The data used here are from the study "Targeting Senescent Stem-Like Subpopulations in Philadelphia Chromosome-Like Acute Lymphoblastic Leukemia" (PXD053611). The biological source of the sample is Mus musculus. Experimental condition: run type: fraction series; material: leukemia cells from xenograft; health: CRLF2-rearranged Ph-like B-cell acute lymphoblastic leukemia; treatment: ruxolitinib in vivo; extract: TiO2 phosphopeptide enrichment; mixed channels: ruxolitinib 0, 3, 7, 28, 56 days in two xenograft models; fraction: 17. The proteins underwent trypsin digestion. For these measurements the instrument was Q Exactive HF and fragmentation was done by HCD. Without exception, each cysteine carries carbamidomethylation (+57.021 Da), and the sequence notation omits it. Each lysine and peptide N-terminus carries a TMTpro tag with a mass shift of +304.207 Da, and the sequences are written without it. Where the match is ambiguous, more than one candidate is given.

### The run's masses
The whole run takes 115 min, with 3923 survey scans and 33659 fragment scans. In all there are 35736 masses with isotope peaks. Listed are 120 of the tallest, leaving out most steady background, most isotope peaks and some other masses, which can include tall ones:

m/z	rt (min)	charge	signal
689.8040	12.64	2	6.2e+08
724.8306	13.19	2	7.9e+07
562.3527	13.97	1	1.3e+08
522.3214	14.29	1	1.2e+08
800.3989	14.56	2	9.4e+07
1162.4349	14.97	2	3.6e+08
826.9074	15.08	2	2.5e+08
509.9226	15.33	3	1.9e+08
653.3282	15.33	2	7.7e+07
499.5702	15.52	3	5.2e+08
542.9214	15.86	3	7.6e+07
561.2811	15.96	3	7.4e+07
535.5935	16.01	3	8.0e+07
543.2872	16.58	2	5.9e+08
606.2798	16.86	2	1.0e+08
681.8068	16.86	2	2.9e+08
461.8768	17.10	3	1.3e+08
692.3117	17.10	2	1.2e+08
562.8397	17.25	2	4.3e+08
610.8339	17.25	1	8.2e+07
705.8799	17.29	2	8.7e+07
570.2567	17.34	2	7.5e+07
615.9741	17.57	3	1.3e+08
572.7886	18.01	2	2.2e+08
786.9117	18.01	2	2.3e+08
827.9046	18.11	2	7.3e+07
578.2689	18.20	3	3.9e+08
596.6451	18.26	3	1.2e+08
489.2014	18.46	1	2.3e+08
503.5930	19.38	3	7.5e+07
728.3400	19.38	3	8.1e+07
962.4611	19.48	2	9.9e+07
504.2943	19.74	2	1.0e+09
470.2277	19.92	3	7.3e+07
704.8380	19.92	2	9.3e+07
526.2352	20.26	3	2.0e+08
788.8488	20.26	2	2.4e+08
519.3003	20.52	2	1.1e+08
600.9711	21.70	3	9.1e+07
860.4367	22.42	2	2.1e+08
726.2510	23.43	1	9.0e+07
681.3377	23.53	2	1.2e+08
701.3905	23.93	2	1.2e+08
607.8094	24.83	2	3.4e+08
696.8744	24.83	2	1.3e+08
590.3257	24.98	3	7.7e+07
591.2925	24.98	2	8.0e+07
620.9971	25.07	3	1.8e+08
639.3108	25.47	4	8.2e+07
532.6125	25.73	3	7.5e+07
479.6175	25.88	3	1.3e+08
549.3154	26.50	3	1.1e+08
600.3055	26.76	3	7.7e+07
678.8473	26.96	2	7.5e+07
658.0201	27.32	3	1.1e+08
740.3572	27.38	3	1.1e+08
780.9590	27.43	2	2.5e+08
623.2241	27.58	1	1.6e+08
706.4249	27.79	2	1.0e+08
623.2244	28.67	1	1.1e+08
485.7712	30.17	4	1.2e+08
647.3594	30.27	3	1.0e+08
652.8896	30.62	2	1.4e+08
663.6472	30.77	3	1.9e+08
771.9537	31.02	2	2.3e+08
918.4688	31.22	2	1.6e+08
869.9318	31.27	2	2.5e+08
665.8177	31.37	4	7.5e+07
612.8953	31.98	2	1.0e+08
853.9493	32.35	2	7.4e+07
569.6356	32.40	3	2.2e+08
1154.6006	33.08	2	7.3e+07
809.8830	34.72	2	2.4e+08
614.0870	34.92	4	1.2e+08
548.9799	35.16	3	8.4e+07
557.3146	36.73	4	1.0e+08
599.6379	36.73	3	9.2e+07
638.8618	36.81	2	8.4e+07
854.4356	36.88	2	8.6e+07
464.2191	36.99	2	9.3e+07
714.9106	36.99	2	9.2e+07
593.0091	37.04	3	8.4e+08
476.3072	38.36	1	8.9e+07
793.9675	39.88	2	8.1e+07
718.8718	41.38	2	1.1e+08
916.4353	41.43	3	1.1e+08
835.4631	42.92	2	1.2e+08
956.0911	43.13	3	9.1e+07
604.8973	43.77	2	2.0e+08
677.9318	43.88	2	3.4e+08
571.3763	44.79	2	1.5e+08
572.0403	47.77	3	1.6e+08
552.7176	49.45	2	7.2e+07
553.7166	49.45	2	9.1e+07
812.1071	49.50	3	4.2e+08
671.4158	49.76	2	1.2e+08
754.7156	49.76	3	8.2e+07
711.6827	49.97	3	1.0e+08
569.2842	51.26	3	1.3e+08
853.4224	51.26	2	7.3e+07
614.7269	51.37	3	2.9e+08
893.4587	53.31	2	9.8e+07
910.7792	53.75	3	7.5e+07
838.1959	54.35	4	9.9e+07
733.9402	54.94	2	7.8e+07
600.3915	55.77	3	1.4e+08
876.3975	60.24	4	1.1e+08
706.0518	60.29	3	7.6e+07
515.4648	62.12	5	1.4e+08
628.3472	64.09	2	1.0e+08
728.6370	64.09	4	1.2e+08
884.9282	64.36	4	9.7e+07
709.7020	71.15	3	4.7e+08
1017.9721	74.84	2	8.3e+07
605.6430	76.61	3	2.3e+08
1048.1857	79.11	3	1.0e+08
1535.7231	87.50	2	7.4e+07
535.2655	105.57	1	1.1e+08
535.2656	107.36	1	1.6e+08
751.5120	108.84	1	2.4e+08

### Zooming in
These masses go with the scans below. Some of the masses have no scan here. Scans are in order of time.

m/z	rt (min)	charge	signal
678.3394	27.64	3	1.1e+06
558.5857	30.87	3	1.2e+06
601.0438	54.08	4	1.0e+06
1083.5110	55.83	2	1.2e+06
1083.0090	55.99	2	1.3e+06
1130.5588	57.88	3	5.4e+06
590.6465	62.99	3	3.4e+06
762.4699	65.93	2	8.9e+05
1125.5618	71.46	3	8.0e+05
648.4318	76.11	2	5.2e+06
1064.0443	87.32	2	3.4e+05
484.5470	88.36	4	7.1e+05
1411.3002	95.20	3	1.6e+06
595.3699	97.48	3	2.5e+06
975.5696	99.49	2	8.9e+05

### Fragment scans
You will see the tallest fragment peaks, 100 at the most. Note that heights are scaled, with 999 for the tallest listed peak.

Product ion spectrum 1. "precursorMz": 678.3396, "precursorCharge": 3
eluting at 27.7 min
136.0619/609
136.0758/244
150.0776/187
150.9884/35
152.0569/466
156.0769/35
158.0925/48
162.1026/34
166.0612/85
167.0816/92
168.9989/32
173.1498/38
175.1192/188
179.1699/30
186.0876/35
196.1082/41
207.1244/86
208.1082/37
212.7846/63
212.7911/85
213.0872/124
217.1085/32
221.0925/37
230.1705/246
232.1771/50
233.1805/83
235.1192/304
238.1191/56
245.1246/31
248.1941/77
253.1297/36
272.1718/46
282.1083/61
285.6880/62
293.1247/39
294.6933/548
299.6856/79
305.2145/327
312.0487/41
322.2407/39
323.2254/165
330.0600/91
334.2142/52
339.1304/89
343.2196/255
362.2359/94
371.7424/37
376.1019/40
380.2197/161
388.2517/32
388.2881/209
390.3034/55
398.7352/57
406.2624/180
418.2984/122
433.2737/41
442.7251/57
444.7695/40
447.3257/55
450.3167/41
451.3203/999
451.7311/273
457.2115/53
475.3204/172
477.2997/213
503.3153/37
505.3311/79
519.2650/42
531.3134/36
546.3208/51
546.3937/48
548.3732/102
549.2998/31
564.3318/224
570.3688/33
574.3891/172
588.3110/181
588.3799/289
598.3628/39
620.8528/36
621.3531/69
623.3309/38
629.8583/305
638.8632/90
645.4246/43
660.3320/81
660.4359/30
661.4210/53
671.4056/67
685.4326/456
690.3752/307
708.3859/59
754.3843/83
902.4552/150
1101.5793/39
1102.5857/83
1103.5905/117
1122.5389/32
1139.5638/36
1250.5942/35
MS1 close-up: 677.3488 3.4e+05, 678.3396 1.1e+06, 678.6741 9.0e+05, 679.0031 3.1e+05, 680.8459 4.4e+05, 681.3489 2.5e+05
Best match: TASGS(+79.97)PDYGQPHK
Confidence: 99%
Peak annotations:
y1	451.3203
y2²⁺	294.6933
y3	685.4326
whole tag	305.2145
b5-H3PO4	690.3752
y2	588.3799
y3²⁺	343.2196
Imm-Y	136.0758
b3	564.3318
b2	477.2997
b1	406.2624
b7-H3PO4	902.4552
b4	621.3531
y4-NH3²⁺	398.7352
b3-H2O	546.3208
y8²⁺	623.3309
b10-H3PO4	1250.5942
y2-H2O	570.3688
b9-H3PO4	1122.5389

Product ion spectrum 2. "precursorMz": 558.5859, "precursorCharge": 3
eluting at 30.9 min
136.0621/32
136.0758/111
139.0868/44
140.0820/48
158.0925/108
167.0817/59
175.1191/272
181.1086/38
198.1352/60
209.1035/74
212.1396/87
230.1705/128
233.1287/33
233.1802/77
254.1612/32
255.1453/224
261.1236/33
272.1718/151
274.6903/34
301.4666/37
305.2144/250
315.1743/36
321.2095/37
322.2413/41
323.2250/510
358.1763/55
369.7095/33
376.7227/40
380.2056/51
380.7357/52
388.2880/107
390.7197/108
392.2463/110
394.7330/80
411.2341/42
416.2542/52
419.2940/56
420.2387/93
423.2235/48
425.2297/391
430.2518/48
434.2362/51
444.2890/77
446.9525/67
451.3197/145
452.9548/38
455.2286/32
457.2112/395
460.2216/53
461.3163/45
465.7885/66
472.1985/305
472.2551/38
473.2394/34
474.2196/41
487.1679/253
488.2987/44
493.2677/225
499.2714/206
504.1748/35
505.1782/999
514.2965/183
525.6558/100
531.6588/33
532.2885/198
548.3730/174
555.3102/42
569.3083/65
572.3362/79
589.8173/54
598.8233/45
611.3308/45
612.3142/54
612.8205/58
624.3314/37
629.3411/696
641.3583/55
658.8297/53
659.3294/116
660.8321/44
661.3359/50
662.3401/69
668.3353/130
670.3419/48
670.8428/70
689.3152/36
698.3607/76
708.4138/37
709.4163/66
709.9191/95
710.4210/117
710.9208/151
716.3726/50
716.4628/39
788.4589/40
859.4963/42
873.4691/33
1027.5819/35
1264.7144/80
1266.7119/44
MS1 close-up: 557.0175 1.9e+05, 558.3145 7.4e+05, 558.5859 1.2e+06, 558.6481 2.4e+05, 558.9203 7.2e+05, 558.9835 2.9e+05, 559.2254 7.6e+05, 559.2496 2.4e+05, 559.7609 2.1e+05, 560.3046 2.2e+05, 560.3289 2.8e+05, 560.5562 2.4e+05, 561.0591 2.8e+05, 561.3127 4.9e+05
Best match: SYS(+79.97)RS(+79.97)PPYPR
Confidence: 98%
Peak annotations:
y5	629.3411
y1	175.1191
int(YS(+79.97)R)	487.1679
whole tag	305.2144
y2-NH3	255.1453
y4	532.2885
y2	272.1718
Imm-Y	136.0758
b1	392.2463
y1-NH3	158.0925
b4-H3PO4²⁺	390.7197
y6-H3PO4	698.3607
int(PPY)	358.1763
y5-NH3	612.3142
b2	555.3102
b5-H3PO4²⁺	474.2196
b3-H3PO4	624.3314
y5²⁺	315.1743
int(PPYP)	455.2286
y2-H2O	254.1612

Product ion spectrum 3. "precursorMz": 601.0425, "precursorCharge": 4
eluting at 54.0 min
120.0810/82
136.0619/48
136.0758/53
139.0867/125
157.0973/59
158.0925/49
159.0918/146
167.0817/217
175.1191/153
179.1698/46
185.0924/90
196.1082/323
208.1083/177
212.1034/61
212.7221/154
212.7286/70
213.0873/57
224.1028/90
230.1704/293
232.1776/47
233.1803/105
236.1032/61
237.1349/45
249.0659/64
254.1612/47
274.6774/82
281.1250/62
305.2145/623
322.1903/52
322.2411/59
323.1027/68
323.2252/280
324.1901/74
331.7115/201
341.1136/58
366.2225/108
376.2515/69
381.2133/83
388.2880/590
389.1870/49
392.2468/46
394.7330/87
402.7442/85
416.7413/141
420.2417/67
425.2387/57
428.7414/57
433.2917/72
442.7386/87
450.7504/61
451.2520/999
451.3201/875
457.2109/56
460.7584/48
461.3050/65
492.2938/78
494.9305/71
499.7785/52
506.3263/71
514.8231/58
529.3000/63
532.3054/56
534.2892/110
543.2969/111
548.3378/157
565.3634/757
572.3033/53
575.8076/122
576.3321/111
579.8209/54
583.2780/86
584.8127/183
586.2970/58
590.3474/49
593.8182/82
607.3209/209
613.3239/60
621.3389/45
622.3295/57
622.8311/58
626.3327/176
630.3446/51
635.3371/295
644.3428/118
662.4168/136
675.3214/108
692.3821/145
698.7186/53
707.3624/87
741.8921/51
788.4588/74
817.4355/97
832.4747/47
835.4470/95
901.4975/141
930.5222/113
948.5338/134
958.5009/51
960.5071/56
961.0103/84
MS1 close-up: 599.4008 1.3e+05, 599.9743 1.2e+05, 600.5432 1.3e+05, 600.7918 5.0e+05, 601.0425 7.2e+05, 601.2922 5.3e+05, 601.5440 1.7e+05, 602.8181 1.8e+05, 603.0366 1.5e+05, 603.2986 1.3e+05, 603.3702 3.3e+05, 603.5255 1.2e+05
Best match: SRFHS(+79.97)PSTTWS(+79.97)PNK picked at isotope +1
Confidence: 95%
Peak annotations:
b5-H3PO4²⁺	451.2520
y1	451.3201
y2	565.3634
whole tag	305.2145
y3²⁺	331.7115
Imm-W	159.0918
b5-H3PO4	901.4975
b4²⁺	416.7413
y3	662.4168
b9-H3PO4²⁺	644.3428
b7-H3PO4²⁺	543.2969
y4-H3PO4²⁺	366.2225
b7-H2O²⁺	583.2780
Imm-F	120.0810
b8-H3PO4²⁺	593.8182
b2²⁺	274.6774
b6-H3PO4²⁺	499.7785
b4	832.4747
b1	392.2468

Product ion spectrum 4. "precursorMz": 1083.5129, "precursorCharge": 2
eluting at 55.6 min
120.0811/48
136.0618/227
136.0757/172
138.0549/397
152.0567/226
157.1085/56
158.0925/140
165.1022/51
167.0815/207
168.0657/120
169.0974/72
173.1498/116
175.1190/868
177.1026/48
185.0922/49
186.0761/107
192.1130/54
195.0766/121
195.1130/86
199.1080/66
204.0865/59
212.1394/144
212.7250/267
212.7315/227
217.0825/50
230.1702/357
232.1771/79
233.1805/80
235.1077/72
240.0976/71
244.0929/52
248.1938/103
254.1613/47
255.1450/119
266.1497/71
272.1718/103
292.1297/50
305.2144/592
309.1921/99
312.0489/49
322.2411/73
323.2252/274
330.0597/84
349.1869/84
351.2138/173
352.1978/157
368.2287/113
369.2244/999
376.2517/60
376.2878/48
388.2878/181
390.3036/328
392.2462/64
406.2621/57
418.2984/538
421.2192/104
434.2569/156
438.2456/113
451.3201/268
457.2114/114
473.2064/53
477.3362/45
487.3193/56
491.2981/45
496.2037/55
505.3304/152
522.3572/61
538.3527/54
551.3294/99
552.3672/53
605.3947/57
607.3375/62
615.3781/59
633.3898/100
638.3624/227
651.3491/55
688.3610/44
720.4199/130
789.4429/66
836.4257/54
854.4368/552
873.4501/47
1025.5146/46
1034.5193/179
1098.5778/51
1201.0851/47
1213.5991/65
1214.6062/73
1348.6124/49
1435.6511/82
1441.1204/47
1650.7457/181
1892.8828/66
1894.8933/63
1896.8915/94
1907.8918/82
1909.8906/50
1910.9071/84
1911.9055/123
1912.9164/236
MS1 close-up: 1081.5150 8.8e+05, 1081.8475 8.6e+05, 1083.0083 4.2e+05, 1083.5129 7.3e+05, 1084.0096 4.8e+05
Best match: LSQSSYQDSESLS(+79.97)PPR picked at isotope +1
Confidence: 98%
Peak annotations:
y3	369.2244
y1	175.1190
whole tag	305.2144
y8-H3PO4	854.4368
b1	418.2984
a1	390.3036
y6-H3PO4	638.3624
y3-H2O	351.2138
Imm-Y	136.0757
y3-NH3	352.1978
b2	505.3304
y1-NH3	158.0925
b4	720.4199
y2-NH3	255.1450
y4-H3PO4	438.2456
y2	272.1718
b3	633.3898
y5-H3PO4	551.3294
b8 M+1	1214.6062
b5-H2O	789.4429
b8	1213.5991
b3-H2O	615.3781
a3	605.3947
b2-H2O	487.3193
y1-H2O	157.1085
b7	1098.5778
y2-H2O	254.1613
a2	477.3362

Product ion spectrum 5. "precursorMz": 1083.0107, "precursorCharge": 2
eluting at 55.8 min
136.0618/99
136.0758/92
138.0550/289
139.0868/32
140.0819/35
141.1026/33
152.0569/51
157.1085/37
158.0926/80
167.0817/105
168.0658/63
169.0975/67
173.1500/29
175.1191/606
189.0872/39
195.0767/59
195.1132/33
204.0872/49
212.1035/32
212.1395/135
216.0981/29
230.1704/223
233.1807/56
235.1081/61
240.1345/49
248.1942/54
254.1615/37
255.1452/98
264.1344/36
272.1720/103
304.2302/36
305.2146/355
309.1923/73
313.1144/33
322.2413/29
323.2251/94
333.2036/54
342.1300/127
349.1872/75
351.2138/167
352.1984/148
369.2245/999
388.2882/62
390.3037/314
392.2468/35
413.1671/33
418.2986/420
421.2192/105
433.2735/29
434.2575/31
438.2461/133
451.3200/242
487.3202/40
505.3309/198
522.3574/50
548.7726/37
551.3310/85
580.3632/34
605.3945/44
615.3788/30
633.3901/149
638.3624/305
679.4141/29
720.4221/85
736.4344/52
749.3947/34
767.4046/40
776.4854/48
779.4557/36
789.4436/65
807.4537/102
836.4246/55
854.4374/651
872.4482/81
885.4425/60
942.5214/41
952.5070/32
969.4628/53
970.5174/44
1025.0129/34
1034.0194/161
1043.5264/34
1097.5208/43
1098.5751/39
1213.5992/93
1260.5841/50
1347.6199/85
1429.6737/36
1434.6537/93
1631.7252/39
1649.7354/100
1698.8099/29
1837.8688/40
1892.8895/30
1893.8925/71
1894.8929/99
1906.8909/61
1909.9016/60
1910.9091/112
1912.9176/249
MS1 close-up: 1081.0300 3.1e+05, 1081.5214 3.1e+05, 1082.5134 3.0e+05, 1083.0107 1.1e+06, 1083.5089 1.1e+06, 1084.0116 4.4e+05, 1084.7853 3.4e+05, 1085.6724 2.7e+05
Best match: LSQSSYQDSESLS(+79.97)PPR
Confidence: 99%
Peak annotations:
y3	369.2245
y8-H3PO4	854.4374
y1	175.1191
b1	418.2986
whole tag	305.2146
a1	390.3037
y6-H3PO4	638.3624
b2	505.3309
y3-H2O	351.2138
prec-H3PO4²⁺	1034.0194
b3	633.3901
y3-NH3	352.1984
y4-H3PO4	438.2461
y2	272.1720
b5	807.4537
y15-H3PO4	1649.7354
y2-NH3	255.1452
b8	1213.5992
y13-H3PO4	1434.6537
Imm-Y	136.0758
b4	720.4221
y12-H3PO4	1347.6199
y5-H3PO4	551.3310
y1-NH3	158.0926
b5-H2O	789.4436
y9-H3PO4	969.4628
y11-H3PO4	1260.5841
a3	605.3945
b6	970.5174
y10-H3PO4	1097.5208
a6	942.5214
b2-H2O	487.3202
y7-H3PO4	767.4046
b7	1098.5751
y2-H2O	254.1615
y1-H2O	157.1085
a5	779.4557
b10	1429.6737
int(PP)	195.1132
b6-H2O	952.5070
b3-H2O	615.3788
int(SQ)	216.0981
b13-H3PO4	1698.8099

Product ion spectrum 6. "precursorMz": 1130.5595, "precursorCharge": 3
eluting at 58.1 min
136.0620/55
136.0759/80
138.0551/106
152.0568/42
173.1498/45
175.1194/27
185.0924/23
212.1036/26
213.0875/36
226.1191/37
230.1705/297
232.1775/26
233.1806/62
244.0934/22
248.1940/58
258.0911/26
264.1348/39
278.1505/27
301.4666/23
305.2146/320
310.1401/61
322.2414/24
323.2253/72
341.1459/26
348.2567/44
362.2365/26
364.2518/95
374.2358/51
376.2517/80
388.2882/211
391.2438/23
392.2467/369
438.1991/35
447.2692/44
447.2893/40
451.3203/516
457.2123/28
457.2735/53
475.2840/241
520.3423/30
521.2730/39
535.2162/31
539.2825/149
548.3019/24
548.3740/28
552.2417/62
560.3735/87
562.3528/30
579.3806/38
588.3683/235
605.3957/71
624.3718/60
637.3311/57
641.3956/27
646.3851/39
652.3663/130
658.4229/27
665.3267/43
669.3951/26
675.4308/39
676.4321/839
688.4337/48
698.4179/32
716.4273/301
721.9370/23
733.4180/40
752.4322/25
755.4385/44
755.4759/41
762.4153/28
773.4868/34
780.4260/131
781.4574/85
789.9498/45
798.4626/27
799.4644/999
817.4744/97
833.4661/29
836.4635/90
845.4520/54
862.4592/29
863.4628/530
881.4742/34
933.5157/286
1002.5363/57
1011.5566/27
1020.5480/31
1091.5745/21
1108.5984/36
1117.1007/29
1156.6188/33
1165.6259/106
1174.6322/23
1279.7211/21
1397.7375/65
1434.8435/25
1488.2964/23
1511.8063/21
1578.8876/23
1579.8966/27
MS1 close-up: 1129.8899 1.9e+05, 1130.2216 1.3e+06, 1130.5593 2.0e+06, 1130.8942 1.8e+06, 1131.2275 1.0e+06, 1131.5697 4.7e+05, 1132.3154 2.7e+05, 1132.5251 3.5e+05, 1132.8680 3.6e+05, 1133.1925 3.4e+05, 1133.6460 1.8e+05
Best match: SM(+15.99)LQT(+79.97)PPDQNLSGSKS(+79.97)PCPQK picked at isotope +1
Confidence: 60%
Next best: SM(+15.99)LQT(+79.97)PPDQNLSGS(+79.97)KSPCPQK picked at isotope +1 (confidence 35%)
Localization is not certain.
Peak annotations (top candidate):
y3	676.4321
b5-H3PO4	863.4628
y1	451.3203
b1	392.2467
whole tag	305.2146
b4-CH4SO	716.4273
y5	933.5157
b2-CH4SO	475.2840
b3-CH4SO	588.3683
b2	539.2825
b4	780.4260
b3	652.3663
y16-H3PO4²⁺	1165.6259
a1	364.2518
y4	836.4635
int(PPDQN)	552.2417
int(PPD)	310.1401
a3	624.3718
y6-H3PO4	1002.5363
y9-H3PO4²⁺	789.9498
int(PPDQNL)	665.3267
b2-H2O	521.2730
y2	579.3806
int(PPDQ)	438.1991
y2-NH3	562.3528
y10-H3PO4²⁺	833.4661
y15-H3PO4²⁺	1117.1007
b4-H2O	762.4153
y9-H3PO4 M+1	1579.8966
y3-H2O	658.4229
int(PDQ)	341.1459
a4	752.4322
y7-H3PO4	1434.8435
y9-H3PO4	1578.8876

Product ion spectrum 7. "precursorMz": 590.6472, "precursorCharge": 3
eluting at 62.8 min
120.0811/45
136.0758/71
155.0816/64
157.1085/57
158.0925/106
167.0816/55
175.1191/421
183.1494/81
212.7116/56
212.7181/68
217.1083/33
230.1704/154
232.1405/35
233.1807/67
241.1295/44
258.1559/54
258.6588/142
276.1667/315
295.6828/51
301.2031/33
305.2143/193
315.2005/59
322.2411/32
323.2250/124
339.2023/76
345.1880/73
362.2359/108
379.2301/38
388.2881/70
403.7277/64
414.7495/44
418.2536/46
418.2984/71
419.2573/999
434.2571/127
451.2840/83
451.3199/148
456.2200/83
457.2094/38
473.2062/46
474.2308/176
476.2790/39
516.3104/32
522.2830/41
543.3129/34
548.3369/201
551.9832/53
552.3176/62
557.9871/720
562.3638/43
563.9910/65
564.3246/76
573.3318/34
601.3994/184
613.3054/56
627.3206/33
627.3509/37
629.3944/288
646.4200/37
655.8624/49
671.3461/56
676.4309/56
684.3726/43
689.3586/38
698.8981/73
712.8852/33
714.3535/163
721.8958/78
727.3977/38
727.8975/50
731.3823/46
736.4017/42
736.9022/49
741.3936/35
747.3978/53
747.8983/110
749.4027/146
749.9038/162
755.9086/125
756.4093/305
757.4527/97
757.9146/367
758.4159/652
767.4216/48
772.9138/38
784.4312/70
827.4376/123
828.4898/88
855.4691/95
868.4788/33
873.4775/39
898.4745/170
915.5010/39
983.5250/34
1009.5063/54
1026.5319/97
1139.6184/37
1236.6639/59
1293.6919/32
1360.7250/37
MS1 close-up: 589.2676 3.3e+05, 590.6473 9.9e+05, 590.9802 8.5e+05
Best match: GGPLQALTRES(+79.97)TR
Confidence: 95%
Peak annotations:
b2	419.2573
prec-H3PO4³⁺	557.9871
y1	175.1191
y2	276.1667
b4	629.3944
whole tag	305.2143
a4	601.3994
y4-H3PO4	474.2308
b1	362.2359
y1-NH3	158.0925
b5	757.4527
b6	828.4898
int(PLQ)	339.2023
y3-H3PO4	345.1880
b11-H3PO4²⁺	698.8981
y1-H2O	157.1085
y2-H2O	258.1559
y6-H3PO4	731.3823
y9-H3PO4²⁺	522.2830
y8-H3PO4	915.5010
y11-H3PO4²⁺	627.3509
b3	516.3104

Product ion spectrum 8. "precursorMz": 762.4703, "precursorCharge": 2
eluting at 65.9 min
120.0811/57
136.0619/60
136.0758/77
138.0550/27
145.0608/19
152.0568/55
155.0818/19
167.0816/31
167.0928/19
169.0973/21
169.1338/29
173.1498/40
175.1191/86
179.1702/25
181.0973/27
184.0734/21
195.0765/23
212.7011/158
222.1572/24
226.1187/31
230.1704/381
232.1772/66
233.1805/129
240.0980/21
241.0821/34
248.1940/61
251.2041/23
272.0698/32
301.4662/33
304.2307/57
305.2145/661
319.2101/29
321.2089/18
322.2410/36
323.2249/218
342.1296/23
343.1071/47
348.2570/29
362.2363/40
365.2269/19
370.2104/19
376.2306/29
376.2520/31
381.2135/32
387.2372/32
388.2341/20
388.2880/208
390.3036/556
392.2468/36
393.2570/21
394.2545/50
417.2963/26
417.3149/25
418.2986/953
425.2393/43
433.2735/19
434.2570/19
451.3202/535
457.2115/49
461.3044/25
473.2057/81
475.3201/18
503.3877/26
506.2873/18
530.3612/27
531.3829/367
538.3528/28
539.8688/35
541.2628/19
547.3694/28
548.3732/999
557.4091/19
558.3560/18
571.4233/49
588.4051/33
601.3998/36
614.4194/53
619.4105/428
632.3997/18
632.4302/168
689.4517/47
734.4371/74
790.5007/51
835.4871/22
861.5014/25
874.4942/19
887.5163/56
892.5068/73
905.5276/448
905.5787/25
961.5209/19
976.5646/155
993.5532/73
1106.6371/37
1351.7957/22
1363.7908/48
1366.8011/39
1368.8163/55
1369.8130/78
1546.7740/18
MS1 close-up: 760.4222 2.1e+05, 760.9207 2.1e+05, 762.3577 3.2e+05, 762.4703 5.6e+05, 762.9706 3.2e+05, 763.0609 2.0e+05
Best match: ILTGTDAPK
Confidence: 99%
Peak annotations:
y2	548.3732
b1	418.2986
whole tag	305.2145
a1	390.3036
y1	451.3202
b6	905.5276
y3	619.4105
b2	531.3829
b3	632.4302
b7	976.5646
y4	734.4371
y7	993.5532
y6	892.5068
b6-H2O	887.5163
b3-H2O	614.4194
b5	790.5007
b4	689.4517
y8	1106.6371
y3-H2O	601.3998
y2-H2O	530.3612
a2	503.3877
y5	835.4871
int(AP)	169.0973
y6-H2O	874.4942

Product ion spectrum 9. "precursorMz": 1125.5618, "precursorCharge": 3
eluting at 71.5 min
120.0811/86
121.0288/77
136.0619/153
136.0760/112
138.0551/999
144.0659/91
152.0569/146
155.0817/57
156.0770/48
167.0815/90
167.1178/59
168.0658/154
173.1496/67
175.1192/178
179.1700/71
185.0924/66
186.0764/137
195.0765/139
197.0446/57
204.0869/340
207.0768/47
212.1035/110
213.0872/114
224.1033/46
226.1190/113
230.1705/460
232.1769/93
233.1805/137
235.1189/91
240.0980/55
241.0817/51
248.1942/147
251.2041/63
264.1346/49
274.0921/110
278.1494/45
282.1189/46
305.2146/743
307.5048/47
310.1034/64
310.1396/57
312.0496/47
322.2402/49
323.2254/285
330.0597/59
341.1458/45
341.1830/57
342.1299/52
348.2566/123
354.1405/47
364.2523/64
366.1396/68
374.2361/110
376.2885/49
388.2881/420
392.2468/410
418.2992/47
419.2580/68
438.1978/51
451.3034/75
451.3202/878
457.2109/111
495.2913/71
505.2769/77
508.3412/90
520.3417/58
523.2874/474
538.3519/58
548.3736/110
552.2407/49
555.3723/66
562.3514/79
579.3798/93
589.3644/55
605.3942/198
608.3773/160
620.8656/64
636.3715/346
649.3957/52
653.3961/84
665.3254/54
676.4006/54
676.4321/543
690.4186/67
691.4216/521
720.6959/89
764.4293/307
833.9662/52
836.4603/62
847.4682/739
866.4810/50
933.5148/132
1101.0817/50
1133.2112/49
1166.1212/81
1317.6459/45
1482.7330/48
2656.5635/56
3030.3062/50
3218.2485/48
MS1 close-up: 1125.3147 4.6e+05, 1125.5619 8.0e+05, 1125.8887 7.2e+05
Best match: SMLQT(+79.97)PPDQNLSGSKS(+79.97)PCPQK picked at isotope +2
Confidence: 50%
Next best: SMLQT(+79.97)PPDQNLS(+79.97)GSKSPCPQK picked at isotope +2 (confidence 30%); SMLQT(+79.97)PPDQNLSGS(+79.97)KSPCPQK picked at isotope +2 (confidence 15%)
Localization is not certain.
Peak annotations (top candidate):
y1	451.3202
whole tag	305.2146
b5-H3PO4	847.4682
y3	676.4321
b2	523.2874
b1	392.2468
b3	636.3715
b4	764.4293
a3	608.3773
y5	933.5148
y2	579.3798
y2-NH3	562.3514
b2-H2O	505.2769
a2	495.2913
a1	364.2523
y4	836.4603
int(PPD)	310.1396
int(PPDQNL)	665.3254
int(PPDQ)	438.1978
int(PPDQN)	552.2407
int(PDQ)	341.1458

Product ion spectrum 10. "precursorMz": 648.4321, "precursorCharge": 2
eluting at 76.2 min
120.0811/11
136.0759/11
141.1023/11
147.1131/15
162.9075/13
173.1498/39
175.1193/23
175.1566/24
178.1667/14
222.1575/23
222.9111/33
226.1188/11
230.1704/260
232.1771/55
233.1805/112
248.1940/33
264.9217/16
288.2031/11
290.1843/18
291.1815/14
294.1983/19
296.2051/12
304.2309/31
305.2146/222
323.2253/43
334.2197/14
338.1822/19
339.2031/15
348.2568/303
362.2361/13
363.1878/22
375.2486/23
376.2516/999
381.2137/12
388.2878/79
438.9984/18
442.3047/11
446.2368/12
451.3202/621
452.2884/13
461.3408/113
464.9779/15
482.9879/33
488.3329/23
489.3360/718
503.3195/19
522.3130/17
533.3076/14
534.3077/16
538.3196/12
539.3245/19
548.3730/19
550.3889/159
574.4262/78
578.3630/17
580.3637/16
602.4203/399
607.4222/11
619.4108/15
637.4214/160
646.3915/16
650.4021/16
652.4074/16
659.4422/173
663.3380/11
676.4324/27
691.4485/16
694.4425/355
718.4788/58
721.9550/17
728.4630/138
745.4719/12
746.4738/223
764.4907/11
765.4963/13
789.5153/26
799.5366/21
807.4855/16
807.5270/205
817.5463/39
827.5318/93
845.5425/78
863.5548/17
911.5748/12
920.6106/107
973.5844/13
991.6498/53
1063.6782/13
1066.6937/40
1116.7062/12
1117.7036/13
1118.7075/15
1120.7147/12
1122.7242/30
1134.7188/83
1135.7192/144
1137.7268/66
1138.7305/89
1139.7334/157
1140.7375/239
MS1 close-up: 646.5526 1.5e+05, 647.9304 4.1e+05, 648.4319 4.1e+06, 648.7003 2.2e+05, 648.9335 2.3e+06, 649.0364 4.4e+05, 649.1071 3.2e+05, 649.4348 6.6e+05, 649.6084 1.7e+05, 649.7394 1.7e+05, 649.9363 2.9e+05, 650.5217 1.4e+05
Best match: ALLGSVK
Confidence: 99%
Peak annotations:
b1	376.2516
b2	489.3360
y1	451.3202
b3	602.4203
y4	694.4425
a1	348.2568
b5	746.4738
whole tag	305.2146
y5	807.5270
b4	659.4422
y3	637.4214
y2	550.3889
b5-H2O	728.4630
a2	461.3408
y6	920.6106
b6-H2O	827.5318
b6	845.5425
a3	574.4262
a5	718.4788
a6	817.5463
y4-H2O	676.4324
y5-H2O	789.5153
y3-H2O	619.4108

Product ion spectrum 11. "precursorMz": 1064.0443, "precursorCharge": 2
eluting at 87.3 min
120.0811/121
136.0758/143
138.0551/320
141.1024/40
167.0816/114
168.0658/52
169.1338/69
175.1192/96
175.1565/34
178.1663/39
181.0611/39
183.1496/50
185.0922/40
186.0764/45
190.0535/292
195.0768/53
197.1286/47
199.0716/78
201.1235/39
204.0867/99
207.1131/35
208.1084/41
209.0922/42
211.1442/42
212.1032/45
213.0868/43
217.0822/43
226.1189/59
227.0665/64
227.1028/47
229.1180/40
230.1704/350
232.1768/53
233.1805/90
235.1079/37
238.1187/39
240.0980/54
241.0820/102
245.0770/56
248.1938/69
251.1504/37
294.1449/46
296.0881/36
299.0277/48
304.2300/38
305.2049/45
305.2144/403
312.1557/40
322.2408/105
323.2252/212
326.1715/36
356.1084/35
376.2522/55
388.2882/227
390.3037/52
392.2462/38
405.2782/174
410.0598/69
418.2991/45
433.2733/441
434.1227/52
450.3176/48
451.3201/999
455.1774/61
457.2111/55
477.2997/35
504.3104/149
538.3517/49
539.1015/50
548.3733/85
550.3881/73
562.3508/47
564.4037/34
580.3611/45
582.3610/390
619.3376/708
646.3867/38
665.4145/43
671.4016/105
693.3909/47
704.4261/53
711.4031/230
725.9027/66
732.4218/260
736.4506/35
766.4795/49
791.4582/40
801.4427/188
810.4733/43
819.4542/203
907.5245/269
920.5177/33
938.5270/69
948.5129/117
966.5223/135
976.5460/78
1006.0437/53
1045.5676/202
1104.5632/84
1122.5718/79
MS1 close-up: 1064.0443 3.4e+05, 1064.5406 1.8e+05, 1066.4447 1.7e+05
Best match: QADLSFSS(+79.97)PVEMK
Confidence: 95%
Peak annotations:
y1	451.3201
b3	619.3376
b1	433.2733
whole tag	305.2144
y2	582.3610
y5	907.5245
b4	732.4218
y3	711.4031
b5	819.4542
b5-H2O	801.4427
a1	405.2782
b2	504.3104
b6	966.5223
Imm-F	120.0811
b6-H2O	948.5129
b8-H3PO4	1122.5718
y6-H3PO4	976.5460
int(PV-CO)	169.1338
a6	938.5270
int(PVEM)	457.2111
a4	704.4261
y3-H2O	693.3909
int(PV)	197.1286
y4	810.4733
int(DL)	229.1180
a5	791.4582
int(LS)	201.1235
int(SF)	235.1079
int(PVE)	326.1715
int(SF-CO)	207.1131

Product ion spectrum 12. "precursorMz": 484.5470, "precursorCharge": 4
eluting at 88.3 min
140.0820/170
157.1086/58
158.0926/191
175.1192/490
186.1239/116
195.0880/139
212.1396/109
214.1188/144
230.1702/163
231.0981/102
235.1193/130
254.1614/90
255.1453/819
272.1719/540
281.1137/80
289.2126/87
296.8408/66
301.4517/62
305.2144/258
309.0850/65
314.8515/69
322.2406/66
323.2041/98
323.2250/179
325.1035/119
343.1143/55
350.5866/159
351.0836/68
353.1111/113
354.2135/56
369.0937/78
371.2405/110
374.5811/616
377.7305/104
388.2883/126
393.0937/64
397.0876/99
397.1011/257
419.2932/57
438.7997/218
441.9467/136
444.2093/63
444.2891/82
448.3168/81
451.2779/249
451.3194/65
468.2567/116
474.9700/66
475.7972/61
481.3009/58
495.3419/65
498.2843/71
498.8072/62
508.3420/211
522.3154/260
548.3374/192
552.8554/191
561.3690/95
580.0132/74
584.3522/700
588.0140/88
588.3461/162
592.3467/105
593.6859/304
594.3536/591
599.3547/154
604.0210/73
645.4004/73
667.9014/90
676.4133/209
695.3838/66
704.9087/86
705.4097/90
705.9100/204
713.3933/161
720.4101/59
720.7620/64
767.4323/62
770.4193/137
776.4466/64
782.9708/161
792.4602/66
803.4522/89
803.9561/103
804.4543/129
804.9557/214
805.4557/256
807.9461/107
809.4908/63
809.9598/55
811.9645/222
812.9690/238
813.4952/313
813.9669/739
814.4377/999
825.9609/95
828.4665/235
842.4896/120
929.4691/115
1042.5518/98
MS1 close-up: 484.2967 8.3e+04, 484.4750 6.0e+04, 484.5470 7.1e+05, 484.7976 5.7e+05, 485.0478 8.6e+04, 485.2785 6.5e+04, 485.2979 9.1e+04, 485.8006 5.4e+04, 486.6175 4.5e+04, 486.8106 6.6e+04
Best match: RKLDTEVNVPR
Confidence: 99%
Peak annotations:
y7	814.4377
y2-NH3	255.1453
y5	584.3522
b4³⁺	374.5811
y2	272.1719
y1	175.1192
b8³⁺	522.3154
whole tag	305.2144
b6³⁺	451.2779
b2-NH3²⁺	438.7997
b6²⁺	676.4133
y1-NH3	158.0926
b4-NH3²⁺	552.8554
b8²⁺	782.9708
y6	713.3933
int(VN)	214.1188
y3²⁺	186.1239
y4-NH3	468.2567
y8	929.4691
y3	371.2405
int(TE)	231.0981
y9	1042.5518
b4²⁺	561.3690
y2-H2O	254.1614
b6-NH3²⁺	667.9014
y6-H2O	695.3838
b3-NH3²⁺	495.3419
int(TEVN)	444.2093
y1-H2O	157.1086
y3-NH3	354.2135

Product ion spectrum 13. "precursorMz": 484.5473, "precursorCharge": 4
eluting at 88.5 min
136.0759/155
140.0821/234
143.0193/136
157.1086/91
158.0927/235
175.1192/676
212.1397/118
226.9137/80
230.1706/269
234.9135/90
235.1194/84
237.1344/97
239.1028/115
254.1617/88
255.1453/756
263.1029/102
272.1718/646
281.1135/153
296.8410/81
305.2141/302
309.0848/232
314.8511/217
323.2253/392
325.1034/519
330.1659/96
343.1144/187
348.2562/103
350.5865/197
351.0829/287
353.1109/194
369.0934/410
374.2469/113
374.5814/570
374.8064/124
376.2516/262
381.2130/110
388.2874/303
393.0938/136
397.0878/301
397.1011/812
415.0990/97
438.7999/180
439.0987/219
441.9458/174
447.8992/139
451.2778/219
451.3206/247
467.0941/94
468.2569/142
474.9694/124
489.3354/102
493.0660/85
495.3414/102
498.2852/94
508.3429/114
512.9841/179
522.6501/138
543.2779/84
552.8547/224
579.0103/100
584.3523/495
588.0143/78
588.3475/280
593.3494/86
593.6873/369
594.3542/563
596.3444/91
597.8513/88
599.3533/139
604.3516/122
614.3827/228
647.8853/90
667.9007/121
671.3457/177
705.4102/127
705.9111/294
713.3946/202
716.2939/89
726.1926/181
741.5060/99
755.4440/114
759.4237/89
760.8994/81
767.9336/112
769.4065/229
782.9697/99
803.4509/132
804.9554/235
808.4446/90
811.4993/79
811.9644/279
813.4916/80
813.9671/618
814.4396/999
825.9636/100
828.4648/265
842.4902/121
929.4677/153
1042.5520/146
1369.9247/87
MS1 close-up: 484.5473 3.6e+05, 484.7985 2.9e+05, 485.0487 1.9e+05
Same precursor as scan 12 and at about the same time. Shared peaks include that scan's b8²⁺, y1, y2, y5, y6, y7, y8 and y9.
Best match: RKLDTEVNVPR
Confidence: 99%
Peak annotations:
y7	814.4396
y2-NH3	255.1453
y1	175.1192
y2	272.1718
b4³⁺	374.5814
y5	584.3523
whole tag	305.2141
y1-NH3	158.0927
b4-NH3²⁺	552.8547
b6³⁺	451.2778
y6	713.3946
b2-NH3²⁺	438.7999
y8	929.4677
y9	1042.5520
y4-NH3	468.2569
b6-NH3²⁺	667.9007
b3-NH3²⁺	495.3414
b8²⁺	782.9697
int(LDT)	330.1659
y1-H2O	157.1086
y2-H2O	254.1617

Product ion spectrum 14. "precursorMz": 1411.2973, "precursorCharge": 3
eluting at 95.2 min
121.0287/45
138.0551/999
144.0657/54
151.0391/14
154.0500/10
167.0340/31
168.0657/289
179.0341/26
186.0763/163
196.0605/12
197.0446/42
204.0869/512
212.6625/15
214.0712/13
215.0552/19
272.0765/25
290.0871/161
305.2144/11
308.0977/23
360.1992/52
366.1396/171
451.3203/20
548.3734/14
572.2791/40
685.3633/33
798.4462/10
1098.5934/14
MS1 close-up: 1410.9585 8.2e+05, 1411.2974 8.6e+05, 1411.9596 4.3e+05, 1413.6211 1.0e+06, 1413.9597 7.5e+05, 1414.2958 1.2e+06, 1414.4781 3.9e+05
Best match: none found

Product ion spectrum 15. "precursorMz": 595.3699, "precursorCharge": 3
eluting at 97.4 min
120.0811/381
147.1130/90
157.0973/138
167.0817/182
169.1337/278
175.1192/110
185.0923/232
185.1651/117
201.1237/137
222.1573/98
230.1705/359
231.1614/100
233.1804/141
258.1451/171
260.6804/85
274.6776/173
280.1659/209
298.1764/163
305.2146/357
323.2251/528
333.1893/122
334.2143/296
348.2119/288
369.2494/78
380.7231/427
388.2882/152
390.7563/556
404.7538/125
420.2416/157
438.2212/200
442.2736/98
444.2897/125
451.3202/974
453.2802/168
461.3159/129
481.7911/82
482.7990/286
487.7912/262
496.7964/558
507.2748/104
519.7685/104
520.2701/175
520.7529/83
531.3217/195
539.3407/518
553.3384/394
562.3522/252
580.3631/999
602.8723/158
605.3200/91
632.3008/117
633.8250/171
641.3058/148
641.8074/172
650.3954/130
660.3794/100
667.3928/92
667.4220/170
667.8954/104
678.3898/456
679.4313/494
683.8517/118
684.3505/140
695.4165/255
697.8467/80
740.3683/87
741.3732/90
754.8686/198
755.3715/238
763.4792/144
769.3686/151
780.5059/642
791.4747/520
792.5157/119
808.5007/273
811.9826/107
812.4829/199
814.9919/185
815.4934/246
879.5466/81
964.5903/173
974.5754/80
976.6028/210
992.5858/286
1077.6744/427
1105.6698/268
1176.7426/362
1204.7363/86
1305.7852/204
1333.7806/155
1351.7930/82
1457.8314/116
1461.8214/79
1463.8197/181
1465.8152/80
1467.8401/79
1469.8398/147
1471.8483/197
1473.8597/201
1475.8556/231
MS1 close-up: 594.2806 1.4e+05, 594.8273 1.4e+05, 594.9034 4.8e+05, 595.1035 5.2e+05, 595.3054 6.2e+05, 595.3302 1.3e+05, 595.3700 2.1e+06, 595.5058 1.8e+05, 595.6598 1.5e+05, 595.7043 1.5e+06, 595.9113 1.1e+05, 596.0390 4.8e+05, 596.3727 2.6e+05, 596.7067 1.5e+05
Best match: RSFIPSLVEK
Confidence: 99%
Peak annotations:
y2	580.3631
y1	451.3202
a4	780.5059
b6²⁺	496.7964
b4-NH3	791.4747
y3	679.4313
b3-NH3	678.3898
a7	1077.6744
b7²⁺	553.3384
Imm-F	120.0811
a8	1176.7426
whole tag	305.2146
b3²⁺	348.2119
b6	992.5858
b4	808.5007
b7	1105.6698
b6-H2O²⁺	487.7912
b3	695.4165
y2-H2O	562.3522
int(PS)	185.0923
y6	976.6028
int(IPS-H2O)	280.1659
y9-H2O	1305.7852
b2-NH3	531.3217
int(PS-H2O)	167.0817
b2²⁺	274.6776
a6	964.5903
a3	667.4220
b5²⁺	453.2802
int(IPS)	298.1764
b8²⁺	602.8723
b9	1333.7806
int(PS-CO)	157.0973
int(SL)	201.1237
b1	461.3159
b4²⁺	404.7538
y4	792.5157
b9²⁺ M+1	667.8954
b1²⁺	231.1614
b9²⁺	667.3928
b8	1204.7363
y5	879.5466
b6-H2O	974.5754

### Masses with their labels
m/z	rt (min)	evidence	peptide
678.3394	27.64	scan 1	TASGS(+79.97)PDYGQPHK
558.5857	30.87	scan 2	SYS(+79.97)RS(+79.97)PPYPR
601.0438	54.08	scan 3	SRFHS(+79.97)PSTTWS(+79.97)PNK picked at isotope +1
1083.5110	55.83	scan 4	LSQSSYQDSESLS(+79.97)PPR picked at isotope +1
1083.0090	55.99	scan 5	LSQSSYQDSESLS(+79.97)PPR
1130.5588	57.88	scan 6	SM(+15.99)LQT(+79.97)PPDQNLSGSKS(+79.97)PCPQK picked at isotope +1 (site uncertain)
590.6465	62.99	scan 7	GGPLQALTRES(+79.97)TR
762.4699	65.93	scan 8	ILTGTDAPK
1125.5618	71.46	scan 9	SMLQT(+79.97)PPDQNLSGSKS(+79.97)PCPQK picked at isotope +2 (site uncertain)
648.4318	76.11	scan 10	ALLGSVK
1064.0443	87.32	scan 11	QADLSFSS(+79.97)PVEMK
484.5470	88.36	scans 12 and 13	RKLDTEVNVPR
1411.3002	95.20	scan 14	unassigned
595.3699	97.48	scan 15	RSFIPSLVEK
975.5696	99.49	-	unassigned